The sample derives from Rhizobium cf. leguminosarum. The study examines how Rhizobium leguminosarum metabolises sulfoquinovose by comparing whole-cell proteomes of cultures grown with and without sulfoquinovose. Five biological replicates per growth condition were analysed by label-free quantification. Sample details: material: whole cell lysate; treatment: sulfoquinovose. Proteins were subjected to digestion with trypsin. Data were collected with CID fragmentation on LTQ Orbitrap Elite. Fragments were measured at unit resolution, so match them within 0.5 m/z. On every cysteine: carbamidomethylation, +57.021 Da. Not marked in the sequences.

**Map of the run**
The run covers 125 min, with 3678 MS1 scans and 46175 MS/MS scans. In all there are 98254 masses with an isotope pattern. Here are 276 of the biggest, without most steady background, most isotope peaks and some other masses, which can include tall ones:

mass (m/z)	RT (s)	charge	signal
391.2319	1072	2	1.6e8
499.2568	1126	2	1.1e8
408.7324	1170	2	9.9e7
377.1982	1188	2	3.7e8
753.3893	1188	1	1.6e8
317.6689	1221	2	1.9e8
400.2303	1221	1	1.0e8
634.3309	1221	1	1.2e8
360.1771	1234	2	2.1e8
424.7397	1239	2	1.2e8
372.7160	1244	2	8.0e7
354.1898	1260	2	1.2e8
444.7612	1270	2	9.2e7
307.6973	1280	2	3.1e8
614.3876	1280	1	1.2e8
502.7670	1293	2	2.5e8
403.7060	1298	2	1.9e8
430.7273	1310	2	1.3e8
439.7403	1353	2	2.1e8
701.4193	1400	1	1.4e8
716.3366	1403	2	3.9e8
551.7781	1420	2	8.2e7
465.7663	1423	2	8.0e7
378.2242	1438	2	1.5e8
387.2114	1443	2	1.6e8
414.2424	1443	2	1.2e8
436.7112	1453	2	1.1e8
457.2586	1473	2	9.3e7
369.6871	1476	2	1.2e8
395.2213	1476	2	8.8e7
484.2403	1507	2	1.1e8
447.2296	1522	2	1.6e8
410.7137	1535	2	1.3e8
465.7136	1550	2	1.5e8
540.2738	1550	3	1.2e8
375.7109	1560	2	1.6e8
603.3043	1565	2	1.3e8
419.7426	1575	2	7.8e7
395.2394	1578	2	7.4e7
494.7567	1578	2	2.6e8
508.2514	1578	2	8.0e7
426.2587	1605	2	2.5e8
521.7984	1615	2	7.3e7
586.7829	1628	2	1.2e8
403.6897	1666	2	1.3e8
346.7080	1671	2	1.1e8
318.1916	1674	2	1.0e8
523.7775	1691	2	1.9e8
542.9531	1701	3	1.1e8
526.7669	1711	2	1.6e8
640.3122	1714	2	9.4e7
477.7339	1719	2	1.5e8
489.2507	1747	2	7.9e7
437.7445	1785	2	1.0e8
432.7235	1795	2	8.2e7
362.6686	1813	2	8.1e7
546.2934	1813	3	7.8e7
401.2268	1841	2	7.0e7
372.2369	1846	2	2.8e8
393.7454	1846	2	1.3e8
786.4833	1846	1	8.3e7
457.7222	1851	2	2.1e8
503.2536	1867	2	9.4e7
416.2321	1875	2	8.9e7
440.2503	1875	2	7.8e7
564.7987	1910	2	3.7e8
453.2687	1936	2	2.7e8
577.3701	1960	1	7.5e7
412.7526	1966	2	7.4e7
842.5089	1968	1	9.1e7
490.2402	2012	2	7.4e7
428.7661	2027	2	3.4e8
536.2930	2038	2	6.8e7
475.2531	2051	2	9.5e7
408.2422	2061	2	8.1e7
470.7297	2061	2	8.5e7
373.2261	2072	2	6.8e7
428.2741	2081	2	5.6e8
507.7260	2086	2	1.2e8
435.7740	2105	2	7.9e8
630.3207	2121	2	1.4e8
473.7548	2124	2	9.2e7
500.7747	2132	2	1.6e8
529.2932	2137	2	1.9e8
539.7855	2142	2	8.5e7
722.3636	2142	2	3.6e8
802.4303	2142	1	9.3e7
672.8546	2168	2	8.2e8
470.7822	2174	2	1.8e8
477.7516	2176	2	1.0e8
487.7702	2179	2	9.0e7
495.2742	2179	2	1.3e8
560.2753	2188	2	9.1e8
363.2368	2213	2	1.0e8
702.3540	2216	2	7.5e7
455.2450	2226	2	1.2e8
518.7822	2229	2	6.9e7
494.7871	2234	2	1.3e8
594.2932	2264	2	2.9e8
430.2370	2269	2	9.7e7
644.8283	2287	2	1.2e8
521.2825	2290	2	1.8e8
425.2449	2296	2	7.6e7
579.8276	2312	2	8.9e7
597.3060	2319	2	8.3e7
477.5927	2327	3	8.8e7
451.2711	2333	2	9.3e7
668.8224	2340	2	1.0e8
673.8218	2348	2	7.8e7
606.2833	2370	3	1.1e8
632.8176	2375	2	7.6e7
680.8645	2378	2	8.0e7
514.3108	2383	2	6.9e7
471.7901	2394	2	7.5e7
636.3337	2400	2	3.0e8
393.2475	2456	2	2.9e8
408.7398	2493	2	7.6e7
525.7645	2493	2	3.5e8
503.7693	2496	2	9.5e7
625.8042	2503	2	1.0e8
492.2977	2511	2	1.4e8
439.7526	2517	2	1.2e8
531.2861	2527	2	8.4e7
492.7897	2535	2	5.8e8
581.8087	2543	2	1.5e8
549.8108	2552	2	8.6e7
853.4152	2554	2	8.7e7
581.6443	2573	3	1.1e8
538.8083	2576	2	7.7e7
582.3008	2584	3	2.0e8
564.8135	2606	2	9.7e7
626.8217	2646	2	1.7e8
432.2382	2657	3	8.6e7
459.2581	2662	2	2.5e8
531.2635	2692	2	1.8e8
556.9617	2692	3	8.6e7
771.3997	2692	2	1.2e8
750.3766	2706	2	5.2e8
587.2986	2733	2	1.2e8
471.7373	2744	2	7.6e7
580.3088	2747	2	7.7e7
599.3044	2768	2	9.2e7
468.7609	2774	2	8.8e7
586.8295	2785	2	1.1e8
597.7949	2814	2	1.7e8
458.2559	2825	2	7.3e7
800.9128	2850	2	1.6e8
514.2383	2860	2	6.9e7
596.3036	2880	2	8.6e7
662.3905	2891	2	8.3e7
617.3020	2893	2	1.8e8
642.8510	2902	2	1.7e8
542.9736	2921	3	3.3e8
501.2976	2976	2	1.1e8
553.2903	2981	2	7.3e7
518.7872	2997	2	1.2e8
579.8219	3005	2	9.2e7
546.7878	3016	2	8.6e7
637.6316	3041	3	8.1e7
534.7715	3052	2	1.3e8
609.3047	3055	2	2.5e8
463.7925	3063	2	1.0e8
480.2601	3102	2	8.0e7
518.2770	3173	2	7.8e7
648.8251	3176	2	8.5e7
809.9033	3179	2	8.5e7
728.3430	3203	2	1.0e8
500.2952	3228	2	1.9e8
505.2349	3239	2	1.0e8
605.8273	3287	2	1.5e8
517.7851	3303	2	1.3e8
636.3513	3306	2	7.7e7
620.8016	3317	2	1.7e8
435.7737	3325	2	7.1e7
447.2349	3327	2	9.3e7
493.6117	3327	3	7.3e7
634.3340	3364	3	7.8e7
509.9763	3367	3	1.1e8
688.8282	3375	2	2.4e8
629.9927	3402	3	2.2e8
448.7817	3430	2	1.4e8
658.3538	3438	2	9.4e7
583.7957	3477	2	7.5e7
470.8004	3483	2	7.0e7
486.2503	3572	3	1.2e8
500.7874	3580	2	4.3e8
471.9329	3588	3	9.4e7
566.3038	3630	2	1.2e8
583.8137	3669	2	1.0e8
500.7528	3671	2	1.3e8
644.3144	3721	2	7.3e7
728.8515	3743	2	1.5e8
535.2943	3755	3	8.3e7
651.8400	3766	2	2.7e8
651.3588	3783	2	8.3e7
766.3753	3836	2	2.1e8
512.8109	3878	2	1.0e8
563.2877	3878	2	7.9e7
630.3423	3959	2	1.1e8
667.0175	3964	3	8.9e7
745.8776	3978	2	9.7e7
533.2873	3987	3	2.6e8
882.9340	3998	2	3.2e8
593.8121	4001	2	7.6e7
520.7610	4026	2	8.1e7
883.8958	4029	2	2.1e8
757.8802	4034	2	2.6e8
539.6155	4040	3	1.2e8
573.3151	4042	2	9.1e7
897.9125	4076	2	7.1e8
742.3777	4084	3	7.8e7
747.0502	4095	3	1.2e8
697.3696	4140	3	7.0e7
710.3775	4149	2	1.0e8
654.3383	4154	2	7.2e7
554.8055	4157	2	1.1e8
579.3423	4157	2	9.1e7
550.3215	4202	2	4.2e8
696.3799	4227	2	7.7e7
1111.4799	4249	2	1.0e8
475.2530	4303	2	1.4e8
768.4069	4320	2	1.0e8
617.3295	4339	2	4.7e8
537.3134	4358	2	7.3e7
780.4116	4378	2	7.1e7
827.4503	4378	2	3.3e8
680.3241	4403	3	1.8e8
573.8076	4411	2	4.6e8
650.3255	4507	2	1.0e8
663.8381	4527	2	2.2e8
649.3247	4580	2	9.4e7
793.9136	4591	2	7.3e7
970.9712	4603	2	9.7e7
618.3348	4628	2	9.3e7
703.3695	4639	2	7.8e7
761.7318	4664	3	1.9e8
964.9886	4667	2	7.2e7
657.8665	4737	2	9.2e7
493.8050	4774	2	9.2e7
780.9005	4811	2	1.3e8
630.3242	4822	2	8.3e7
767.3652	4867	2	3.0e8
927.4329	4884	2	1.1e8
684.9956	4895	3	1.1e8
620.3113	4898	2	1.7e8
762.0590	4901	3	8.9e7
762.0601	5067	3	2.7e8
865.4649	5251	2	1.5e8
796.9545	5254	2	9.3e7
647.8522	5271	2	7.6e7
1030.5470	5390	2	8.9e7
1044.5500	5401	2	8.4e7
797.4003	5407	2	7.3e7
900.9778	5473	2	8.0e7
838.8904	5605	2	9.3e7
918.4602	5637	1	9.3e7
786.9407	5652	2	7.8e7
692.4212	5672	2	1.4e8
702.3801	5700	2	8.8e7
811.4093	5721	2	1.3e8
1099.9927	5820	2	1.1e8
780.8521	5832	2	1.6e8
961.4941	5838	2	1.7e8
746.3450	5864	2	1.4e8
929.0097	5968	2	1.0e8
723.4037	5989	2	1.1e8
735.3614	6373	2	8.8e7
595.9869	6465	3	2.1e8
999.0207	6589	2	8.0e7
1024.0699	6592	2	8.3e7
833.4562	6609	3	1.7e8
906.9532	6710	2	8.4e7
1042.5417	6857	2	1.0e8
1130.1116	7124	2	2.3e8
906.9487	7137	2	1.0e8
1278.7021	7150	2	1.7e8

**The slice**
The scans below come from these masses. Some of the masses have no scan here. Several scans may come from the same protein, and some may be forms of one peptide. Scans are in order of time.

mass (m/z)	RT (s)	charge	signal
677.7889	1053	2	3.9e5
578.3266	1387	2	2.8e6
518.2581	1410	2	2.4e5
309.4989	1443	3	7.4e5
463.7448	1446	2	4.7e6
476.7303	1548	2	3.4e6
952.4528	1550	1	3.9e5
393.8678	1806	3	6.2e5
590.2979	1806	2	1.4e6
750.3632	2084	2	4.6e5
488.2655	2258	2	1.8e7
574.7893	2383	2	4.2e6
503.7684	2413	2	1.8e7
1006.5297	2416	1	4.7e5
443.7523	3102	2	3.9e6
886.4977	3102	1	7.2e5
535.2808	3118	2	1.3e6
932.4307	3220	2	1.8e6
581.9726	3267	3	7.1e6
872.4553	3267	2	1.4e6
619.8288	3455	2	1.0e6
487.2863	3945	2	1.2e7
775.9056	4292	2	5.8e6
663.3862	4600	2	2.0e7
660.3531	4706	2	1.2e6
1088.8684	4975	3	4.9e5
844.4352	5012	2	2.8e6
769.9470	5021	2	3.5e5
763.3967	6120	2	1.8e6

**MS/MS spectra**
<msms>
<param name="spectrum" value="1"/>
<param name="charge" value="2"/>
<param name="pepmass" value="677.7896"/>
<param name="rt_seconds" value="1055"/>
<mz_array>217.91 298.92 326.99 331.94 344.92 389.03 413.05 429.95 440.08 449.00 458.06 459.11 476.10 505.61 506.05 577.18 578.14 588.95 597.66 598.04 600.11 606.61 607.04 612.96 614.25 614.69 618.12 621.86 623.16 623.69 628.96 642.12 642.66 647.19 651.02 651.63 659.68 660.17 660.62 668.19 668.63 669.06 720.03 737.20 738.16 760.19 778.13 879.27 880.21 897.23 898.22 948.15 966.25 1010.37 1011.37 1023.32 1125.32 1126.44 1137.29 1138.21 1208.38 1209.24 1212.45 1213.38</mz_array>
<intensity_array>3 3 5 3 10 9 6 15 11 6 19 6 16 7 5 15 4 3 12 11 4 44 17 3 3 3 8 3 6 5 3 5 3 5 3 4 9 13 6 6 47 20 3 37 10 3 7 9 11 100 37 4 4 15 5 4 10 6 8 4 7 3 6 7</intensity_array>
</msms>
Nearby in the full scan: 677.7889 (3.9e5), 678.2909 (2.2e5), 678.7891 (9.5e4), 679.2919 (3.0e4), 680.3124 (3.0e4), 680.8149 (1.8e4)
Annotated peaks:
217.91	y2
331.94	y3
389.03	y4
476.10	y5
577.18	y6
737.20	y7
897.23	y8
449.00	y8²⁺
1010.37	y9
505.61	y9²⁺
1125.32	y10
1212.45	y11
606.61	y11²⁺
642.12	y12²⁺
344.92	b4
458.06	b5
618.12	b6
778.13	b7
879.27	b8
966.25	b9
1023.32	b10
1137.29	b11
1208.38	b12
880.21	y8-NH3
597.66	y11-H2O²⁺
326.99	b4-H2O
440.08	b5-H2O
600.11	b6-H2O
760.19	b7-H2O
948.15	b9-H2O
668.63	precursor-H2O²⁺
578.14	y6 isotope
738.16	y7 isotope
898.22	y8 isotope
1011.37	y9 isotope
1126.44	y10 isotope
1138.21	b11 isotope
1209.24	b12 isotope
Interpretation: AASDICCTSGNAK, firm

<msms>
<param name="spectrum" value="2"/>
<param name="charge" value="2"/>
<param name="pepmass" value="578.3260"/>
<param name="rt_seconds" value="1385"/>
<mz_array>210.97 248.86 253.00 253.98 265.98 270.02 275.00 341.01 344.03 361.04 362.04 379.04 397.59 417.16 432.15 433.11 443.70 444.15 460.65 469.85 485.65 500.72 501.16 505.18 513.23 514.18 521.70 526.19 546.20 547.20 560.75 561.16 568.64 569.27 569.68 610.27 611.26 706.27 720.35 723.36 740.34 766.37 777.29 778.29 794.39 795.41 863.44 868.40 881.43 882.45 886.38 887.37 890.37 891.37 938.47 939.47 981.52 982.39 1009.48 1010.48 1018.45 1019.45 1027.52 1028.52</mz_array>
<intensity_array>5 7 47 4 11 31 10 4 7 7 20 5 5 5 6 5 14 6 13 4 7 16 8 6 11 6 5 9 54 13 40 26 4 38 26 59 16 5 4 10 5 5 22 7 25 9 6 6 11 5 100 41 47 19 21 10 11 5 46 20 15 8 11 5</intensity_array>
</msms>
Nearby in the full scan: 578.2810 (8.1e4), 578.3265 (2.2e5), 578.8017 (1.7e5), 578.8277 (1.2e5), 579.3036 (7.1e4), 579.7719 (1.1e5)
Annotated peaks:
275.00	y3
362.04	y4
546.20	y6
886.38	y10
443.70	y10²⁺
521.70	y11²⁺
270.02	b2
610.27	b6
723.36	b7
794.39	b8
881.43	b9
938.47	b10
1009.48	b11
344.03	y4-H2O
868.40	y10-H2O
253.00	b2-NH3
706.27	b7-NH3
777.29	b8-NH3
863.44	b9-H2O
766.37	a8
981.52	a11
569.27	precursor-H2O²⁺
547.20	y6 isotope
611.26	b6 isotope
778.29	b8-NH3 isotope
795.41	b8 isotope
882.45	b9 isotope
887.37	y10 isotope
939.47	b10 isotope
1010.48	b11 isotope
Interpretation: LRPGADLASGAK, firm

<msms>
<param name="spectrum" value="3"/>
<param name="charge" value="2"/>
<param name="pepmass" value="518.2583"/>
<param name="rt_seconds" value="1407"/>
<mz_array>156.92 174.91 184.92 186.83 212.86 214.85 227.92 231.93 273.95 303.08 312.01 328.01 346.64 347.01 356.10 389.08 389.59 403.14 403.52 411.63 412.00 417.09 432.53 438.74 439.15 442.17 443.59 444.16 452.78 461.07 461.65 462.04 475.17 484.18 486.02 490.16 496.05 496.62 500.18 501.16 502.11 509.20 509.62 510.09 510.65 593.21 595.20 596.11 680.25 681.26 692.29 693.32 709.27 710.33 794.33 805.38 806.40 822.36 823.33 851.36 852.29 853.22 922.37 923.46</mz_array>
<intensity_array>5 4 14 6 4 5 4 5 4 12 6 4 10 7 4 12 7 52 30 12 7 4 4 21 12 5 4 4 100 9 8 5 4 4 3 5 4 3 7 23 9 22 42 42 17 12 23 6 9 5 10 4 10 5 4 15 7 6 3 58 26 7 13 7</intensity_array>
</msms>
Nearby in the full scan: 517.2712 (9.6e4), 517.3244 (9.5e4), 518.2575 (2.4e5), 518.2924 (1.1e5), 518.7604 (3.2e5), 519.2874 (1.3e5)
Annotated peaks:
496.05	y4
593.21	y5
680.25	y6
794.33	y7
851.36	y8
922.37	y9
461.65	y9²⁺
356.10	b4
452.78	y9-H2O²⁺
509.62	precursor-H2O²⁺
510.09	precursor-NH3²⁺
681.26	y6 isotope
852.29	y8 isotope
923.46	y9 isotope
Interpretation: IAGNSPSFDK, firm

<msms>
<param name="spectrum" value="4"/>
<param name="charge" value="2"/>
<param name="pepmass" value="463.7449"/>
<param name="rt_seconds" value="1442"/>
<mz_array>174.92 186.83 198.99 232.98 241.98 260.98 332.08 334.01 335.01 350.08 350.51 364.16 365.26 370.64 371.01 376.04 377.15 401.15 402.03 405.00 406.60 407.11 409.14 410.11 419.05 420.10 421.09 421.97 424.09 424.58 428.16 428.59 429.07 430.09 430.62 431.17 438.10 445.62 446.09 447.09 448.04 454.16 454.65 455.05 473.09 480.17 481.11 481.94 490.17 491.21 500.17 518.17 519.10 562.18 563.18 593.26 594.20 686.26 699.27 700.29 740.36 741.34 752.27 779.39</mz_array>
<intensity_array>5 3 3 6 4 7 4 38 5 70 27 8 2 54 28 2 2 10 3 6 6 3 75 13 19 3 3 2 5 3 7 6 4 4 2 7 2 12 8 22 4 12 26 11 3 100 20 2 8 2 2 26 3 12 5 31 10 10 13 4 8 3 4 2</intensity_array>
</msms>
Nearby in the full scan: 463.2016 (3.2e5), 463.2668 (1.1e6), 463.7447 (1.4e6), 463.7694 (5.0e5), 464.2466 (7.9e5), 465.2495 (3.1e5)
Annotated peaks:
409.14	y3
480.17	y4
593.26	y5
740.36	y6
370.64	y6²⁺
334.01	b3
447.09	b4
518.17	b5
752.27	b7
500.17	b5-H2O
490.17	a5
454.65	precursor-H2O²⁺
410.11	y3 isotope
448.04	b4 isotope
481.11	y4 isotope
519.10	b5 isotope
594.20	y5 isotope
741.34	y6 isotope
Interpretation: ADFIAPHR, firm

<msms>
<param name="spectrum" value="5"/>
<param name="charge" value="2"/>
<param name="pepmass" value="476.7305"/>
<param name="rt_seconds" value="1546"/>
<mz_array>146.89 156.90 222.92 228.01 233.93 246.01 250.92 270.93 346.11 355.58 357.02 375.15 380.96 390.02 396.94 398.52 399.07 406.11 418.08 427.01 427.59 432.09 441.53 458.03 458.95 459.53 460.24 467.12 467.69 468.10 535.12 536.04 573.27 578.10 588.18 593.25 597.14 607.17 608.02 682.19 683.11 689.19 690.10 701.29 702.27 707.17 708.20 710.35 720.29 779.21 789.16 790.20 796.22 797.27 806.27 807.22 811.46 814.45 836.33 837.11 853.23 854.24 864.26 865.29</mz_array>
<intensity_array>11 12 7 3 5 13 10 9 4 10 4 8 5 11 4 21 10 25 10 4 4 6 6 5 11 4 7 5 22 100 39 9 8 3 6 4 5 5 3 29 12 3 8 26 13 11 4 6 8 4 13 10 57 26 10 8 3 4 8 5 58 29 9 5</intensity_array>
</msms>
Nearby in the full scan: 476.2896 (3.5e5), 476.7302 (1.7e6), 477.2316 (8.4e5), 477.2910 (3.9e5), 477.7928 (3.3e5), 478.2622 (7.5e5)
Annotated peaks:
146.89	y1
246.01	y2
375.15	y3
535.12	y4
682.19	y5
796.22	y6
398.52	y6²⁺
853.23	y7
156.90	b2
270.93	b3
418.08	b4
578.10	b5
707.17	b6
806.27	b7
228.01	y2-H2O
357.02	y3-H2O
779.21	y6-NH3
689.19	b6-H2O
690.10	b6-NH3
789.16	b7-NH3
467.69	precursor-H2O²⁺
536.04	y4 isotope
683.11	y5 isotope
708.20	b6 isotope
797.27	y6 isotope
854.24	y7 isotope
Interpretation: VGNFCEVK, firm

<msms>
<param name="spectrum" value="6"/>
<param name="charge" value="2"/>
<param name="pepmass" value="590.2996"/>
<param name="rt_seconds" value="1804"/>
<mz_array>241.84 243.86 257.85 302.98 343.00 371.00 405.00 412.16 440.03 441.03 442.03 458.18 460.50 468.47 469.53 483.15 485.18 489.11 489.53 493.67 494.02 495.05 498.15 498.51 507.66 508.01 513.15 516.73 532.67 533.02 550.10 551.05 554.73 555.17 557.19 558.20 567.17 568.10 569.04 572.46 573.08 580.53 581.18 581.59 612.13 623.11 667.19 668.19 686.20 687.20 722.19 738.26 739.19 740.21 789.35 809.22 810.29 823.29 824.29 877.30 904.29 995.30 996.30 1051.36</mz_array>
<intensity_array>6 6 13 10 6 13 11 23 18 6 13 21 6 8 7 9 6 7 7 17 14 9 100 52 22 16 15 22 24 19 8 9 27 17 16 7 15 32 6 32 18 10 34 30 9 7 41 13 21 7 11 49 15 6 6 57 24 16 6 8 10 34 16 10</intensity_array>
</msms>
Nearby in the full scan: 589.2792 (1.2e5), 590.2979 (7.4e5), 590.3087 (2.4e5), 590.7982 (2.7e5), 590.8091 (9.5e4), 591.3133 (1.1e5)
Annotated peaks:
302.98	y2
440.03	y3
568.10	y4
667.19	y5
738.26	y6
809.22	y7
995.30	y9
498.15	y9²⁺
554.73	y10²⁺
371.00	b4
442.03	b5
513.15	b6
612.13	b7
740.21	b8
877.30	b9
507.66	b10²⁺
550.10	y4-H2O
551.05	y4-NH3
489.11	y9-H2O²⁺
722.19	b8-H2O
343.00	a4
485.18	a6
581.18	precursor-H2O²⁺
441.03	y3 isotope
569.04	y4 isotope
668.19	y5 isotope
739.19	y6 isotope
810.29	y7 isotope
996.30	y9 isotope
Interpretation: ALGEAAVQHHF, firm

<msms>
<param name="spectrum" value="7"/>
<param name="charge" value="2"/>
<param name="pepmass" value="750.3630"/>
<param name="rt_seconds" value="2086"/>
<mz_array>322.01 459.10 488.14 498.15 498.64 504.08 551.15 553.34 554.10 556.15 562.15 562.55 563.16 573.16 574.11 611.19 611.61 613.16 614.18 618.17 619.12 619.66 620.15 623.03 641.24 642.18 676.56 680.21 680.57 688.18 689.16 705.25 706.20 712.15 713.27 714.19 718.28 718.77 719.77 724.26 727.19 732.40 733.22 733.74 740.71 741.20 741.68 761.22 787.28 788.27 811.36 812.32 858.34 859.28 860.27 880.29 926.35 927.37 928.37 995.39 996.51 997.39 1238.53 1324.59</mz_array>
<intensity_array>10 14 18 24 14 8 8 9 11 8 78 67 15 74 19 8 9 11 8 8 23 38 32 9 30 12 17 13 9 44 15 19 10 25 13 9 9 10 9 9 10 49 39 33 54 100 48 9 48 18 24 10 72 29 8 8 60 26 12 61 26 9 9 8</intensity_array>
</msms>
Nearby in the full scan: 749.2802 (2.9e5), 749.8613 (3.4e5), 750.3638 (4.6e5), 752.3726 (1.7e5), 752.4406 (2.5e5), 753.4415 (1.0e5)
Annotated peaks:
322.01	y2
459.10	y3
573.16	y4
688.18	y5
787.28	y6
858.34	y7
995.39	y8
498.15	y8²⁺
562.15	y10²⁺
1238.53	y11
619.66	y11²⁺
504.08	b5
641.24	b6
712.15	b7
811.36	b8
926.35	b9
1324.59	b12
556.15	y4-NH3
741.20	precursor-H2O²⁺
574.11	y4 isotope
642.18	b6 isotope
689.16	y5 isotope
713.27	b7 isotope
788.27	y6 isotope
812.32	b8 isotope
859.28	y7 isotope
927.37	b9 isotope
996.51	y8 isotope
Interpretation: FLDGAHAVDNHFR via the M+1 peak, firm

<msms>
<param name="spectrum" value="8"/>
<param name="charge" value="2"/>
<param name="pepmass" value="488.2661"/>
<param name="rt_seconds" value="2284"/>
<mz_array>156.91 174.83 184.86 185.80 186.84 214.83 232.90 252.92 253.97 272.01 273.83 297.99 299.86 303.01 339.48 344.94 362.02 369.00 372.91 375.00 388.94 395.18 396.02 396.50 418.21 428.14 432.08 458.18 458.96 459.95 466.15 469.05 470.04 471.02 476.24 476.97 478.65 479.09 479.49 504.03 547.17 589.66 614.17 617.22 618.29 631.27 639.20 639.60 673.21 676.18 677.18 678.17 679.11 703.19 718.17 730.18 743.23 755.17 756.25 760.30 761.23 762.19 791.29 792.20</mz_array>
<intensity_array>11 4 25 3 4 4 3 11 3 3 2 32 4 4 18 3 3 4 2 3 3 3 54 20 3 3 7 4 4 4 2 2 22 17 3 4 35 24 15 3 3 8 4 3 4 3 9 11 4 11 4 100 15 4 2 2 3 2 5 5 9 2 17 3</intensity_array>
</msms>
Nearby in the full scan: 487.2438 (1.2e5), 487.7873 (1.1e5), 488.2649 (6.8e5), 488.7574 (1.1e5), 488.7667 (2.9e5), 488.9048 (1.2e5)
Annotated peaks:
174.83	y1
303.01	y2
418.21	y3
678.17	y5
339.48	y5²⁺
791.29	y6
396.02	y6²⁺
184.86	b2
297.99	b3
395.18	b4
673.21	b6
156.91	a2 or y1-H2O
479.09	precursor-H2O²⁺
679.11	y5 isotope
792.20	y6 isotope
Interpretation: AILPYDQR, firm

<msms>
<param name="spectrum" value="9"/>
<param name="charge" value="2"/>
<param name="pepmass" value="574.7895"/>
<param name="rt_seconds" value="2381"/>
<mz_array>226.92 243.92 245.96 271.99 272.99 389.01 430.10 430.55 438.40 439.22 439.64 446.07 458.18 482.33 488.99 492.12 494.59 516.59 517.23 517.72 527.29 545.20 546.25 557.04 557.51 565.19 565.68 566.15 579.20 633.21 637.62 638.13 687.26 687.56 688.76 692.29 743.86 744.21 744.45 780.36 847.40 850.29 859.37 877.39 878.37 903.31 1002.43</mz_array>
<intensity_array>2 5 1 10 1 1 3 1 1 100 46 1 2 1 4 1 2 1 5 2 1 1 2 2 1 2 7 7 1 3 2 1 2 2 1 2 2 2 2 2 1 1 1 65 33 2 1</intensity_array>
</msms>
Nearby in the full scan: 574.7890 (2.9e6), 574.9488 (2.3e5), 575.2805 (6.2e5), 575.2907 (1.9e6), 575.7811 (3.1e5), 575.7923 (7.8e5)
Annotated peaks:
633.21	y5
780.36	y6
877.39	y7
439.22	y7²⁺
488.99	y8²⁺
517.23	y9²⁺
271.99	b3
243.92	a3
565.68	precursor-H2O²⁺
878.37	y7 isotope
Interpretation: DGVPFSYHVK, firm

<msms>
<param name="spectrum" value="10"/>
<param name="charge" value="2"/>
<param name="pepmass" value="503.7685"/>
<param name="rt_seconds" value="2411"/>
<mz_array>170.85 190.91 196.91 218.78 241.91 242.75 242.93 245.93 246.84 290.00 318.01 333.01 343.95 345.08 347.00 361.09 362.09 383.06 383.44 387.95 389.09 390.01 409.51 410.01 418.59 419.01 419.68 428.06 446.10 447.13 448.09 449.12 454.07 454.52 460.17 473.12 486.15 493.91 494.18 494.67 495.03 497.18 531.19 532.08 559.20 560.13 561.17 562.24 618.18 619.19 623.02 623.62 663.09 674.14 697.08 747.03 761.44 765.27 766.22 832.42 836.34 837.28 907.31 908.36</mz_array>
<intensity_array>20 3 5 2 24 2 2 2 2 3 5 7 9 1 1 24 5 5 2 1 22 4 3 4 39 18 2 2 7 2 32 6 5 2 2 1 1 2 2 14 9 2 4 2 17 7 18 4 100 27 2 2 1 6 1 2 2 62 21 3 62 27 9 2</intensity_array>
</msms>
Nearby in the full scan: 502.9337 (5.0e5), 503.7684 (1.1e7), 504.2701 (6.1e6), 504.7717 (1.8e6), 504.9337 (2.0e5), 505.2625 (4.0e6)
Annotated peaks:
333.01	y3
448.09	y4
561.17	y5
618.18	y6
765.27	y7
383.06	y7²⁺
836.34	y8
418.59	y8²⁺
907.31	y9
454.07	y9²⁺
170.85	b2
241.91	b3
389.09	b4
446.10	b5
559.20	b6
674.14	b7
832.42	b9
361.09	a4
531.19	a6
494.67	precursor-H2O²⁺
390.01	b4 isotope
447.13	b5 isotope
449.12	y4 isotope
560.13	b6 isotope
562.24	y5 isotope
619.19	y6 isotope
766.22	y7 isotope
837.28	y8 isotope
908.36	y9 isotope
Interpretation: VAAFGIDSAR, firm

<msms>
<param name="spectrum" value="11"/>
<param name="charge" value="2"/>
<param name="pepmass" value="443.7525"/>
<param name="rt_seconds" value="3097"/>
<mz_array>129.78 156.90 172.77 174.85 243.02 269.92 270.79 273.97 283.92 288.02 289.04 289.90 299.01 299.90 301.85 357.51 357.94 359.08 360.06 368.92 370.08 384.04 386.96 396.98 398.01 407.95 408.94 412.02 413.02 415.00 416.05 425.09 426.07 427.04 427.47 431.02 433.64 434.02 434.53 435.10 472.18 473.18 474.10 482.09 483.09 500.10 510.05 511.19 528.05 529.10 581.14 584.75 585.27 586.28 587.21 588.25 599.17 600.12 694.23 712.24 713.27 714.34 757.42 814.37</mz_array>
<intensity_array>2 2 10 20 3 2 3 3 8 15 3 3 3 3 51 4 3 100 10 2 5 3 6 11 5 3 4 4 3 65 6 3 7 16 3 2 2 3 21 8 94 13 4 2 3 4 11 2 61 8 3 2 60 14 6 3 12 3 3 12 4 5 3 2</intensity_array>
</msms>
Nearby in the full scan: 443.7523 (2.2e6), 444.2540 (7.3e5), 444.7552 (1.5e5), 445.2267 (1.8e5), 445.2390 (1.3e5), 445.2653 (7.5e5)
Annotated peaks:
174.85	y1
288.02	y2
359.08	y3
472.18	y4
585.27	y5
714.34	y6
172.77	b2
301.85	b3
415.00	b4
528.05	b5
599.17	b6
712.24	b7
156.90	y1-H2O
283.92	b3-H2O
396.98	b4-H2O
510.05	b5-H2O
581.14	b6-H2O
694.23	b7-H2O
273.97	a3
500.10	a5
434.53	precursor-H2O²⁺
360.06	y3 isotope
416.05	b4 isotope
473.18	y4 isotope
511.19	b5-H2O isotope
529.10	b5 isotope
586.28	y5 isotope
600.12	b6 isotope
713.27	b7 isotope
Interpretation: DGELIAIR, good

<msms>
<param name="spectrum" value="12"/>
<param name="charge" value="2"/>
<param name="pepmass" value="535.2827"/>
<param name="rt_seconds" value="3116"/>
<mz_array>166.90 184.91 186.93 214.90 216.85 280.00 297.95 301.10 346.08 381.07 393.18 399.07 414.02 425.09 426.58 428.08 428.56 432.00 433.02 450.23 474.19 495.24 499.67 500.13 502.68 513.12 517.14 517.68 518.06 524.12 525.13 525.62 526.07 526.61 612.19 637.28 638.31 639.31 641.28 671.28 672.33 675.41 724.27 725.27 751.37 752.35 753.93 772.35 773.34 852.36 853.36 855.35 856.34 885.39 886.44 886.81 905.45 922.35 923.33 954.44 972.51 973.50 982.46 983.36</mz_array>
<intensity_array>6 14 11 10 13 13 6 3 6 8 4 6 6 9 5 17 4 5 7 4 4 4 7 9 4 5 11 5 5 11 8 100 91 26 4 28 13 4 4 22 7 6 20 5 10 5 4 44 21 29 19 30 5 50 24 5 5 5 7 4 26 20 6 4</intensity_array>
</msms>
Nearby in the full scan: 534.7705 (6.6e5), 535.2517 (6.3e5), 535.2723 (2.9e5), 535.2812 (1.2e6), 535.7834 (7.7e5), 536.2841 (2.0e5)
Annotated peaks:
425.09	y3
524.12	y4
671.28	y5
772.35	y6
885.39	y7
972.51	y8
184.91	b2
399.07	b4
923.33	b8
954.44	y8-H2O
280.00	b3-H2O
381.07	b4-H2O
905.45	b8-H2O
526.07	precursor-H2O²⁺
672.33	y5 isotope
773.34	y6 isotope
886.44	y7 isotope
973.50	y8 isotope
Interpretation: PSITFVYDK, firm

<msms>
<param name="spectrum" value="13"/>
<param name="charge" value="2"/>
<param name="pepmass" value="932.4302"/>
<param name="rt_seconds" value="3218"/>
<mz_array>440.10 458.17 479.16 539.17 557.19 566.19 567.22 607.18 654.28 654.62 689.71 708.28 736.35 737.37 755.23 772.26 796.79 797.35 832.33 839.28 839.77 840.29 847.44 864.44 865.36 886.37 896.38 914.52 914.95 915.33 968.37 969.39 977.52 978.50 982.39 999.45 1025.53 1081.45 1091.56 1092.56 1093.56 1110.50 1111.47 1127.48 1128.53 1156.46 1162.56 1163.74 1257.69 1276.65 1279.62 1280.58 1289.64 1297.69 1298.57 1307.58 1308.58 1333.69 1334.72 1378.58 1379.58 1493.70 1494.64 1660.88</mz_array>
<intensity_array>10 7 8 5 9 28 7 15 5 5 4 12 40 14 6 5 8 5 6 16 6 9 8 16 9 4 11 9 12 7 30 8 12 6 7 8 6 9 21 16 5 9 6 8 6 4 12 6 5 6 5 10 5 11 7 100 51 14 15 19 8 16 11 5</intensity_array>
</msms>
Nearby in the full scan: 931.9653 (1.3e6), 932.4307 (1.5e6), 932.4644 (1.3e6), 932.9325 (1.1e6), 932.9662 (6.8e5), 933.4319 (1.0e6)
Annotated peaks:
607.18	y5
708.28	y6
839.28	y7
968.37	y8
1081.45	y9
1307.58	y11
1378.58	y12
689.71	y12²⁺
1493.70	y13
796.79	y14²⁺
832.33	y15²⁺
557.19	b6
654.28	b7
896.38	b9
1025.53	b10
1156.46	b11
1257.69	b12
1289.64	y11-H2O
539.17	b6-H2O
458.17	a5
969.39	y8 isotope
1308.58	y11 isotope
1379.58	y12 isotope
1494.64	y13 isotope
Interpretation: VTAVDAPEIEMTGCNTR, firm

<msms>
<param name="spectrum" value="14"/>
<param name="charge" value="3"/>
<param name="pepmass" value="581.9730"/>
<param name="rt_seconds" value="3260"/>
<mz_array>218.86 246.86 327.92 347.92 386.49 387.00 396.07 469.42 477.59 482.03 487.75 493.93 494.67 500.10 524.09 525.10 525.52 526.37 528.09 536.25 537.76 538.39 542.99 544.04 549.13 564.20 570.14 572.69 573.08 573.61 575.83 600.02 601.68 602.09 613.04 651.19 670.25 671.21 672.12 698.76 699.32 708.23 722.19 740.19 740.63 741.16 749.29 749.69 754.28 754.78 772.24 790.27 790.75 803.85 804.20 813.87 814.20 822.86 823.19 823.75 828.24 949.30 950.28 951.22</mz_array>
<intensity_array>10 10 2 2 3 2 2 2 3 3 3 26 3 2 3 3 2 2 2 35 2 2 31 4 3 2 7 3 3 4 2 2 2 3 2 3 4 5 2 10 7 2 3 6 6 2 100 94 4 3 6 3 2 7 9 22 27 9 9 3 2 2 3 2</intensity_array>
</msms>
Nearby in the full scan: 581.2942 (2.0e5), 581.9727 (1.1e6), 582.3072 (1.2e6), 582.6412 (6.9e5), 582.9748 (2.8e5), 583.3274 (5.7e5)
Annotated peaks:
524.09	y4
671.21	y5
670.25	y11²⁺
698.76	y12²⁺
749.29	y13²⁺
823.19	y14²⁺
246.86	b2
493.93	y13-H2O³⁺
813.87	y14-H2O²⁺
542.99	y14-H2O³⁺
218.86	a2 or y5-NH3³⁺
672.12	y5 isotope
Interpretation: VFTGNRPSITFVYDK, firm

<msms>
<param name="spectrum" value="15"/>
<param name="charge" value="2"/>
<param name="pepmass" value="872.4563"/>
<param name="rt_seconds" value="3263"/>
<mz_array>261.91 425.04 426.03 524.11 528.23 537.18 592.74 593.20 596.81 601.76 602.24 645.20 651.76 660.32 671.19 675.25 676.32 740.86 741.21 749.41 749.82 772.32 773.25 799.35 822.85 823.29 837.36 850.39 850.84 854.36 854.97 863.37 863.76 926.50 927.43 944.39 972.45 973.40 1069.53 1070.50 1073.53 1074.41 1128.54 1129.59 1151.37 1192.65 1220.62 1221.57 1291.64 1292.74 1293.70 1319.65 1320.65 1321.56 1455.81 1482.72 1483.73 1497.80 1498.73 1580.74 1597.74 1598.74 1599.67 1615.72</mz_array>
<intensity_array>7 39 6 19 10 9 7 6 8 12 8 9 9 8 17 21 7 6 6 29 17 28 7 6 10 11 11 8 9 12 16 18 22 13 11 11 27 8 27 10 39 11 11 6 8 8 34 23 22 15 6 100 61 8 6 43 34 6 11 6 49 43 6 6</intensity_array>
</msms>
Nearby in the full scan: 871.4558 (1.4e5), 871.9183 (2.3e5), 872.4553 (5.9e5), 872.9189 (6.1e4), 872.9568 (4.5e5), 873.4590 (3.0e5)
Same neutral mass as scan 14, at another charge and at about the same time. The peaks in common include scan 14's y4, y5, y13²⁺ and y14²⁺.
Annotated peaks:
425.04	y3
524.11	y4
671.19	y5
1069.53	y9
1497.80	y13
749.41	y13²⁺
822.85	y14²⁺
675.25	b6
1073.53	b10
1220.62	b11
1319.65	b12
660.32	b12²⁺
1482.72	b13
1597.74	b14
799.35	b14²⁺
1580.74	b14-NH3
1192.65	a11
1291.64	a12
772.32	y6 or b7
972.45	y8 or b9
863.37	precursor-H2O²⁺
426.03	y3 isotope
676.32	b6 isotope
1070.50	y9 isotope
1074.41	b10 isotope
1221.57	b11 isotope
1320.65	b12 isotope
1483.73	b13 isotope
1598.74	b14 isotope
Interpretation: VFTGNRPSITFVYDK, firm

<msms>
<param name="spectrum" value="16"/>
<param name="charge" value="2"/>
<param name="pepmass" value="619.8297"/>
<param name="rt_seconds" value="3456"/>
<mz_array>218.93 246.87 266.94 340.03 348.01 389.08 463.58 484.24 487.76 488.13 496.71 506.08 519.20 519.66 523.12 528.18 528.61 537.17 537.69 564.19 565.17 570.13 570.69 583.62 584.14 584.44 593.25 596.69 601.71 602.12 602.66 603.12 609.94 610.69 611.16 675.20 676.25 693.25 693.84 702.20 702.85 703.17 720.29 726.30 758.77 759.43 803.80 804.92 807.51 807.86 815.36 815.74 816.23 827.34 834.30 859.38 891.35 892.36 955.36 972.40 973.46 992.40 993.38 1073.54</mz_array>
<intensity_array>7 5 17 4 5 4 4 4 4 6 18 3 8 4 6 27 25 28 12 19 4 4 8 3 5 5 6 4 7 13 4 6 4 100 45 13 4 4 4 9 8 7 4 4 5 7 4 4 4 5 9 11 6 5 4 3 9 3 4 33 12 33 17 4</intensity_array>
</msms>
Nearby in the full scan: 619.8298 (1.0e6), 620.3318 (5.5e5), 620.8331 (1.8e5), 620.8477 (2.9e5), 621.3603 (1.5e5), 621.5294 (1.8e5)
Against scan 15, this peptide measures about 505.25 Da lighter. Recurring here: scan 15's b6 and b10. Moved by the same mass, divided by the ion's charge: that scan's y9 to 564.19 (y5 here), y13 to 992.40 (y9 here), y13²⁺ to 496.71 (y9²⁺ here).
Annotated peaks:
266.94	y2
564.19	y5
720.29	y6
834.30	y7
891.35	y8
992.40	y9
496.71	y9²⁺
348.01	b3
519.20	b5
675.20	b6
859.38	b8
972.40	b9
1073.54	b10
537.17	b10²⁺
702.20	y6-H2O
955.36	b9-NH3
610.69	precursor-H2O²⁺
565.17	y5 isotope
676.25	b6 isotope
892.36	y8 isotope
973.46	b9 isotope
993.38	y9 isotope
Interpretation: VFTGNRPSITF, firm

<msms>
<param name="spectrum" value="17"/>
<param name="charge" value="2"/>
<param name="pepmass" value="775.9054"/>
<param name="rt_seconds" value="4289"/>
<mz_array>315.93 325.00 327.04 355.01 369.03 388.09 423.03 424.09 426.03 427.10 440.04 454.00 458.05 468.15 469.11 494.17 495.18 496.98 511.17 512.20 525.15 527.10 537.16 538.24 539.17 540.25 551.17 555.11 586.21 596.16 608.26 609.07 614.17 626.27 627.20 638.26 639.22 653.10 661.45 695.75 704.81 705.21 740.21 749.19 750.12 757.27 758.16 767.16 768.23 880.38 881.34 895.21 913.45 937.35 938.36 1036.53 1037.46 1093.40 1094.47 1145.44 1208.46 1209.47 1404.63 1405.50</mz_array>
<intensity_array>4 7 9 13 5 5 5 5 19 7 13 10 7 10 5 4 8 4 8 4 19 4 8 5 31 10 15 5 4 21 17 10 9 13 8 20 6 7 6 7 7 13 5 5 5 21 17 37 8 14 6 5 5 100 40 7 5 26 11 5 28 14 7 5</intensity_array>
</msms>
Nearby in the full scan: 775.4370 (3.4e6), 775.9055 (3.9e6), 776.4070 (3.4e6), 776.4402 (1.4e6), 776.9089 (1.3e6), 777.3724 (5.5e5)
Annotated peaks:
388.09	y3
551.17	y4
638.26	y5
880.38	y7
937.35	y8
1036.53	y9
1093.40	y10
1208.46	y11
661.45	y12²⁺
705.21	y13²⁺
740.21	y14²⁺
458.05	b5
614.17	b7
913.45	b10
1404.63	b14
749.19	y6-H2O
695.75	y13-H2O²⁺
325.00	b4-H2O
440.04	b5-H2O
496.98	b6-H2O
596.16	b7-H2O
653.10	b8-H2O
1145.44	b12-H2O
586.21	a7
639.22	y5 isotope
881.34	y7 isotope
938.36	y8 isotope
1037.46	y9 isotope
1094.47	y10 isotope
1209.47	y11 isotope
1405.50	b14 isotope
Interpretation: AASIDGVGIESYLQK, firm

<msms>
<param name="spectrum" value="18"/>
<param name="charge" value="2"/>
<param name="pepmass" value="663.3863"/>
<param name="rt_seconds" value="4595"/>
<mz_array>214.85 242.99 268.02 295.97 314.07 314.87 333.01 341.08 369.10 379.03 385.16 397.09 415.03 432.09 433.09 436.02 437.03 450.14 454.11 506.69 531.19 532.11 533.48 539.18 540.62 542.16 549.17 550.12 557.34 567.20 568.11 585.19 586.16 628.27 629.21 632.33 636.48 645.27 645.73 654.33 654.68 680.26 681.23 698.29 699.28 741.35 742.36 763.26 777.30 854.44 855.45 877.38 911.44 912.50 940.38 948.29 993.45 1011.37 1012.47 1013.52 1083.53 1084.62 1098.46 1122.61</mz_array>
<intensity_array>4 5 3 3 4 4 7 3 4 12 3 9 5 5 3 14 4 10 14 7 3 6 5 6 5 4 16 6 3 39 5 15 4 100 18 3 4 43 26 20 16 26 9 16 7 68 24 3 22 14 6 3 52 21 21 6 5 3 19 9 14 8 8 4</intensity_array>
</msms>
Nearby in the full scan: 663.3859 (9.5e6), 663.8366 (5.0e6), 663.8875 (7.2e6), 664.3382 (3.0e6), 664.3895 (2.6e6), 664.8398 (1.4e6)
Annotated peaks:
333.01	y3
432.09	y4
531.19	y5
628.27	y6
741.35	y7
854.44	y8
911.44	y9
1012.47	y10
506.69	y10²⁺
1083.53	y11
242.99	b2
314.07	b3
585.19	b6
698.29	b7
993.45	b10
1122.61	b11
295.97	b3-H2O
397.09	b4-H2O
454.11	b5-H2O
567.20	b6-H2O
680.26	b7-H2O
777.30	b8-H2O
654.33	precursor-H2O²⁺
568.11	b6-H2O isotope
586.16	b6 isotope
629.21	y6 isotope
681.23	b7-H2O isotope
699.28	b7 isotope
742.36	y7 isotope
855.45	y8 isotope
912.50	y9 isotope
1013.52	y10 isotope
1084.62	y11 isotope
Interpretation: ELATGLLPVVEGK, firm

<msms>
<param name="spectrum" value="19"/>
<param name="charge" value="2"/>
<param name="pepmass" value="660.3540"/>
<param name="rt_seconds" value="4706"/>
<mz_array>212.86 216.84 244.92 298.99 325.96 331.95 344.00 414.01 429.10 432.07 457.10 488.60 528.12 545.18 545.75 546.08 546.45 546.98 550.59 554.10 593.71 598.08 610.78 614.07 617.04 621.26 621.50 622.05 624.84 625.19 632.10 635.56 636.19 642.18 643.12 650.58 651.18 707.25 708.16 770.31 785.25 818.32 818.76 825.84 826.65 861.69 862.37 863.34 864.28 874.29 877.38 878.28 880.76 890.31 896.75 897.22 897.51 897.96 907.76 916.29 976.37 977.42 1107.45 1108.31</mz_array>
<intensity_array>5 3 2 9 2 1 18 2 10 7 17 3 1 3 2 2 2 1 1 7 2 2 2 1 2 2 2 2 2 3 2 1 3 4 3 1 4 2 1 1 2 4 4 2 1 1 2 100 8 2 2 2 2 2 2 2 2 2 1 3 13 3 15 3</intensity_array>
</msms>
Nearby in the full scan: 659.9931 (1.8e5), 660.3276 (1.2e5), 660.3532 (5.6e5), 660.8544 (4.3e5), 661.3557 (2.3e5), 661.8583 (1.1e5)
Annotated peaks:
863.34	y7
432.07	y7²⁺
976.37	y8
488.60	y8²⁺
1107.45	y9
212.86	b2
344.00	b3
457.10	b4
429.10	a4
864.28	y7 isotope
977.42	y8 isotope
1108.31	y9 isotope
Interpretation: VLMIPDEYLAR, firm

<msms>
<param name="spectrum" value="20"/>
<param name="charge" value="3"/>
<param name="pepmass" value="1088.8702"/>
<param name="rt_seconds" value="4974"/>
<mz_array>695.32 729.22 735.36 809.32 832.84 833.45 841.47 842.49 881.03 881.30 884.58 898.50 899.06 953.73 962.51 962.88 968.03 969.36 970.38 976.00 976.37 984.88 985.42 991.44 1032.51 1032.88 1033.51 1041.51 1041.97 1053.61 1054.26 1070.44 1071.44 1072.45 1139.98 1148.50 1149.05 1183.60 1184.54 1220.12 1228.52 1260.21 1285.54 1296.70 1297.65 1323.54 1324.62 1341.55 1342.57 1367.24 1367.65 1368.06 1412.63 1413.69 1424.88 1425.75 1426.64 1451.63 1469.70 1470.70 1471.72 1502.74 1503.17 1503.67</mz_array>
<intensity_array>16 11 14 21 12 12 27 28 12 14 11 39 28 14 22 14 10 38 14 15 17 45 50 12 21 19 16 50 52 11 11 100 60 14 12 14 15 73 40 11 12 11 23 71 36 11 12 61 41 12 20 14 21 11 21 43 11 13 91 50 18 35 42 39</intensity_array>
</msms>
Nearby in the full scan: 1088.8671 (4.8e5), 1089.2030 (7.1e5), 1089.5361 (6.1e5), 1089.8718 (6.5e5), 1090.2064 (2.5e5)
Annotated peaks:
695.32	y6
809.32	y7
969.36	y8
1070.44	y9
1341.55	y12
1412.63	y13
1469.70	y14
735.36	y14²⁺
985.42	y20²⁺
841.47	b7
1296.70	b12
962.51	b20²⁺
1148.50	b24²⁺
1228.52	b25²⁺
1285.54	b26²⁺
1367.65	b27²⁺
1503.17	b30²⁺
1324.62	y12-NH3
1451.63	y14-H2O
898.50	b8 or b18²⁺
1032.51	b22-H2O²⁺ or y21-H2O²⁺
1041.51	y21²⁺ or b22²⁺
1183.60	b11 or y10
1424.88	b28²⁺ or b14
970.38	y8 isotope
1071.44	y9 isotope
1297.65	b12 isotope
1342.57	y12 isotope
1413.69	y13 isotope
1470.70	y14 isotope
Interpretation: VNHLTYIGDAVIGAGSNIGAGTITCNYDGVNK, firm

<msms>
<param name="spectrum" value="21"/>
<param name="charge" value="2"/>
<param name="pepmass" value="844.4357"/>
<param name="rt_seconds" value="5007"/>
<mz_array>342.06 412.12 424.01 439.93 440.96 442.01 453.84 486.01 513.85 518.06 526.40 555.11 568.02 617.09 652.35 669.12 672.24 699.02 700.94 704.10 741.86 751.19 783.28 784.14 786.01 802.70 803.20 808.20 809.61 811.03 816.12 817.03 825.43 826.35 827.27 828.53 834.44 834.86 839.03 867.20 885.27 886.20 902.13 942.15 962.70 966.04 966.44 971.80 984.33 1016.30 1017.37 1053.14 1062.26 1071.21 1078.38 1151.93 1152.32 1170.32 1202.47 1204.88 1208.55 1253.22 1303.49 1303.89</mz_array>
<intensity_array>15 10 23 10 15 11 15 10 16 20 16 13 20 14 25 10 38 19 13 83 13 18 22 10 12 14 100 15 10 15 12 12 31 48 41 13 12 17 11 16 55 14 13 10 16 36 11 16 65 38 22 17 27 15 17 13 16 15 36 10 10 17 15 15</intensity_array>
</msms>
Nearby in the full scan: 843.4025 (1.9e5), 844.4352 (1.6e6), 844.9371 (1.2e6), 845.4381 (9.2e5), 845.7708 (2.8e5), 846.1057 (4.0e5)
Annotated peaks:
518.06	y4
617.09	y5
704.10	y6
803.20	y7
1016.30	y9
1202.47	y10
1303.49	y11
652.35	y11²⁺
486.01	b5
672.24	b6
885.27	b8
984.33	b9
1170.32	b11
867.20	b8-H2O
886.20	b8 isotope
1017.37	y9 isotope
Interpretation: ALAETWNVVSVDDLR, firm

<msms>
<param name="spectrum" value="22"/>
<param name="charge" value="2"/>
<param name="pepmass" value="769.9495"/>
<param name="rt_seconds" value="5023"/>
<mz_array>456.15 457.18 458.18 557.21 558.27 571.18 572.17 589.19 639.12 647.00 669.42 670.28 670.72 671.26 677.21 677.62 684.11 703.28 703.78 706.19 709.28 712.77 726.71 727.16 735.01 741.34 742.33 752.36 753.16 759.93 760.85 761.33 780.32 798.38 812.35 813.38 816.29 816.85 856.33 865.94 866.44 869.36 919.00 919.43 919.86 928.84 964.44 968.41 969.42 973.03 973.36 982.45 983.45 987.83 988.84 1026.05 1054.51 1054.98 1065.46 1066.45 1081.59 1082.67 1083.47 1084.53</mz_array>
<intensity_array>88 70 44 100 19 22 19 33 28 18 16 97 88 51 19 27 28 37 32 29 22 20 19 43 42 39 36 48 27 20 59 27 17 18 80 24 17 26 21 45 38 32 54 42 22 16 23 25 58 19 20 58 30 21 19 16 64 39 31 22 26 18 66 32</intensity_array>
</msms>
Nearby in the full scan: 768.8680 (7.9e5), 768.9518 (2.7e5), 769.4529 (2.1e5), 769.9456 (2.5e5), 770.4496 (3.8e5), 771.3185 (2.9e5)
Annotated peaks:
557.21	y5
670.28	y6
741.34	y7
812.35	y8
968.41	y10
1083.47	y11
571.18	b6
798.38	b9
869.36	b10
982.45	b11
709.28	b8-H2O
780.32	b9-H2O
964.44	b11-H2O
456.15	y4 or b5
760.85	precursor-H2O²⁺
558.27	y5 isotope
813.38	y8 isotope
983.45	b11 isotope
1084.53	y11 isotope
Interpretation: ALLGTDGVAALTPAIR, firm

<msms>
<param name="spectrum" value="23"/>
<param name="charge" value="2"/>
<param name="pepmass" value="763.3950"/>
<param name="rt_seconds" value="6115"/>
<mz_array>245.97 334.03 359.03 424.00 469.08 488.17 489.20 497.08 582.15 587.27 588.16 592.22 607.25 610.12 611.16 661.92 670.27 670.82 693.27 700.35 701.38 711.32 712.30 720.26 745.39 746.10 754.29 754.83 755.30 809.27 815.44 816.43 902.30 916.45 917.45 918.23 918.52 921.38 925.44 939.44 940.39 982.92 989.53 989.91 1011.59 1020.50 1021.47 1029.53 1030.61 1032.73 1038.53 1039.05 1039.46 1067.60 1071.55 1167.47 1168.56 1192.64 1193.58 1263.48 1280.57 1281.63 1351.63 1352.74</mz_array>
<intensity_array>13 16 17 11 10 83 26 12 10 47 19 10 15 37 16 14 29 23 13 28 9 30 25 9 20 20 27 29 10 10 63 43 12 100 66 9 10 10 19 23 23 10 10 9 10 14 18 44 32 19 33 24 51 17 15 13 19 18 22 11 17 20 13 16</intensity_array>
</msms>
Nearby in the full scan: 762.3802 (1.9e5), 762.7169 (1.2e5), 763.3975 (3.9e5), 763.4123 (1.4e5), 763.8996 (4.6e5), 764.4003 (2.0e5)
Annotated peaks:
245.97	y2
488.17	y4
587.27	y5
700.35	y6
815.44	y7
916.45	y8
1029.53	y9
1192.64	y10
670.27	y11²⁺
334.03	b3
497.08	b4
610.12	b5
711.32	b6
939.44	b8
1038.53	b9
1167.47	b10
1280.57	b11
1351.63	b12
592.22	b5-H2O
693.27	b6-H2O
921.38	b8-H2O
1020.50	b9-H2O
469.08	a4
582.15	a5
754.29	precursor-H2O²⁺
489.20	y4 isotope
588.16	y5 isotope
611.16	b5 isotope
701.38	y6 isotope
917.45	y8 isotope
1030.61	y9 isotope
Interpretation: GEFYLTDLVEIAR, firm

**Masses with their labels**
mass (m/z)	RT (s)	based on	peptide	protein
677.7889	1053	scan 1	AASDICCTSGNAK	nadA
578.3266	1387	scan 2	LRPGADLASGAK	glmU
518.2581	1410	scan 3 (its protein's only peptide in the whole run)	IAGNSPSFDK	DNA alkylation repair protein (A0A7Y2RAA0) (rests on one peptide)
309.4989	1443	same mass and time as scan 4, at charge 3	ADFIAPHR	pgi
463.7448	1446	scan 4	ADFIAPHR	pgi
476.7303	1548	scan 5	VGNFCEVK	glmU
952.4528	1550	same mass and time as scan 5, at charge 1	VGNFCEVK	glmU
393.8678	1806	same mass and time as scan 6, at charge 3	ALGEAAVQHHF	pgi
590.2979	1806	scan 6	ALGEAAVQHHF	pgi
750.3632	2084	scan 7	FLDGAHAVDNHFR via the M+1 peak	pgi
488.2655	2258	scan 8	AILPYDQR	pgi
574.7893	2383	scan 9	DGVPFSYHVK	DUF177 domain-containing protein (A0A7Y2R2H2)
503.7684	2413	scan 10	VAAFGIDSAR	pgi
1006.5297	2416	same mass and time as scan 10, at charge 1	VAAFGIDSAR	pgi
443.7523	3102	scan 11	DGELIAIR	glmU
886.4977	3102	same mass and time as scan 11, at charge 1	DGELIAIR	glmU
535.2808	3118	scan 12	PSITFVYDK	pgi
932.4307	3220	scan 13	VTAVDAPEIEMTGCNTR	glmU
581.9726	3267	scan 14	VFTGNRPSITFVYDK	pgi
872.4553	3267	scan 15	VFTGNRPSITFVYDK	pgi
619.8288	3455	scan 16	VFTGNRPSITF	pgi
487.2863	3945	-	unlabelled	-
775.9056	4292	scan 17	AASIDGVGIESYLQK	glmU
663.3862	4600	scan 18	ELATGLLPVVEGK	pgi
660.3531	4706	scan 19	VLMIPDEYLAR	nadA
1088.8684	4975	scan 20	VNHLTYIGDAVIGAGSNIGAGTITCNYDGVNK	glmU
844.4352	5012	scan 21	ALAETWNVVSVDDLR	DUF177 domain-containing protein (A0A7Y2R2H2)
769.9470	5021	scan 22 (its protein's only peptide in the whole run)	ALLGTDGVAALTPAIR	Amino acid permease (A0A154IPQ2) (rests on one peptide)
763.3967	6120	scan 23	GEFYLTDLVEIAR	glmU

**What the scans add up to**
- Scans 1 and 19: 2 peptides of Quinolinate synthase (nadA, A0A154IAI5, Rhizobium leguminosarum). These scans cover residues 145-157 and 168-178 of its 323 residues.
- Scans 2, 5, 11, 13, 17, 20 and 23: 7 peptides of Bifunctional protein GlmU (glmU, A0A7Y2R8X9, Rhizobium laguerreae). These scans cover residues 64-78, 149-156, 197-209, 215-231, 317-336 and 346-377 of its 453 residues.
- Scans 4, 6, 7, 8, 10, 12, 14, 15, 16 and 18: 9 peptides of Glucose-6-phosphate isomerase (pgi, B5ZNS9, Rhizobium leguminosarum). These scans cover residues 221-231, 241-250, 284-296, 325-332, 446-468 and 507-519 of its 541 residues.
- Scans 9 and 21: 2 peptides of DUF177 domain-containing protein (HLI17_06900, A0A7Y2R2H2, Rhizobium laguerreae). These scans cover residues 6-15 and 37-51 of its 184 residues.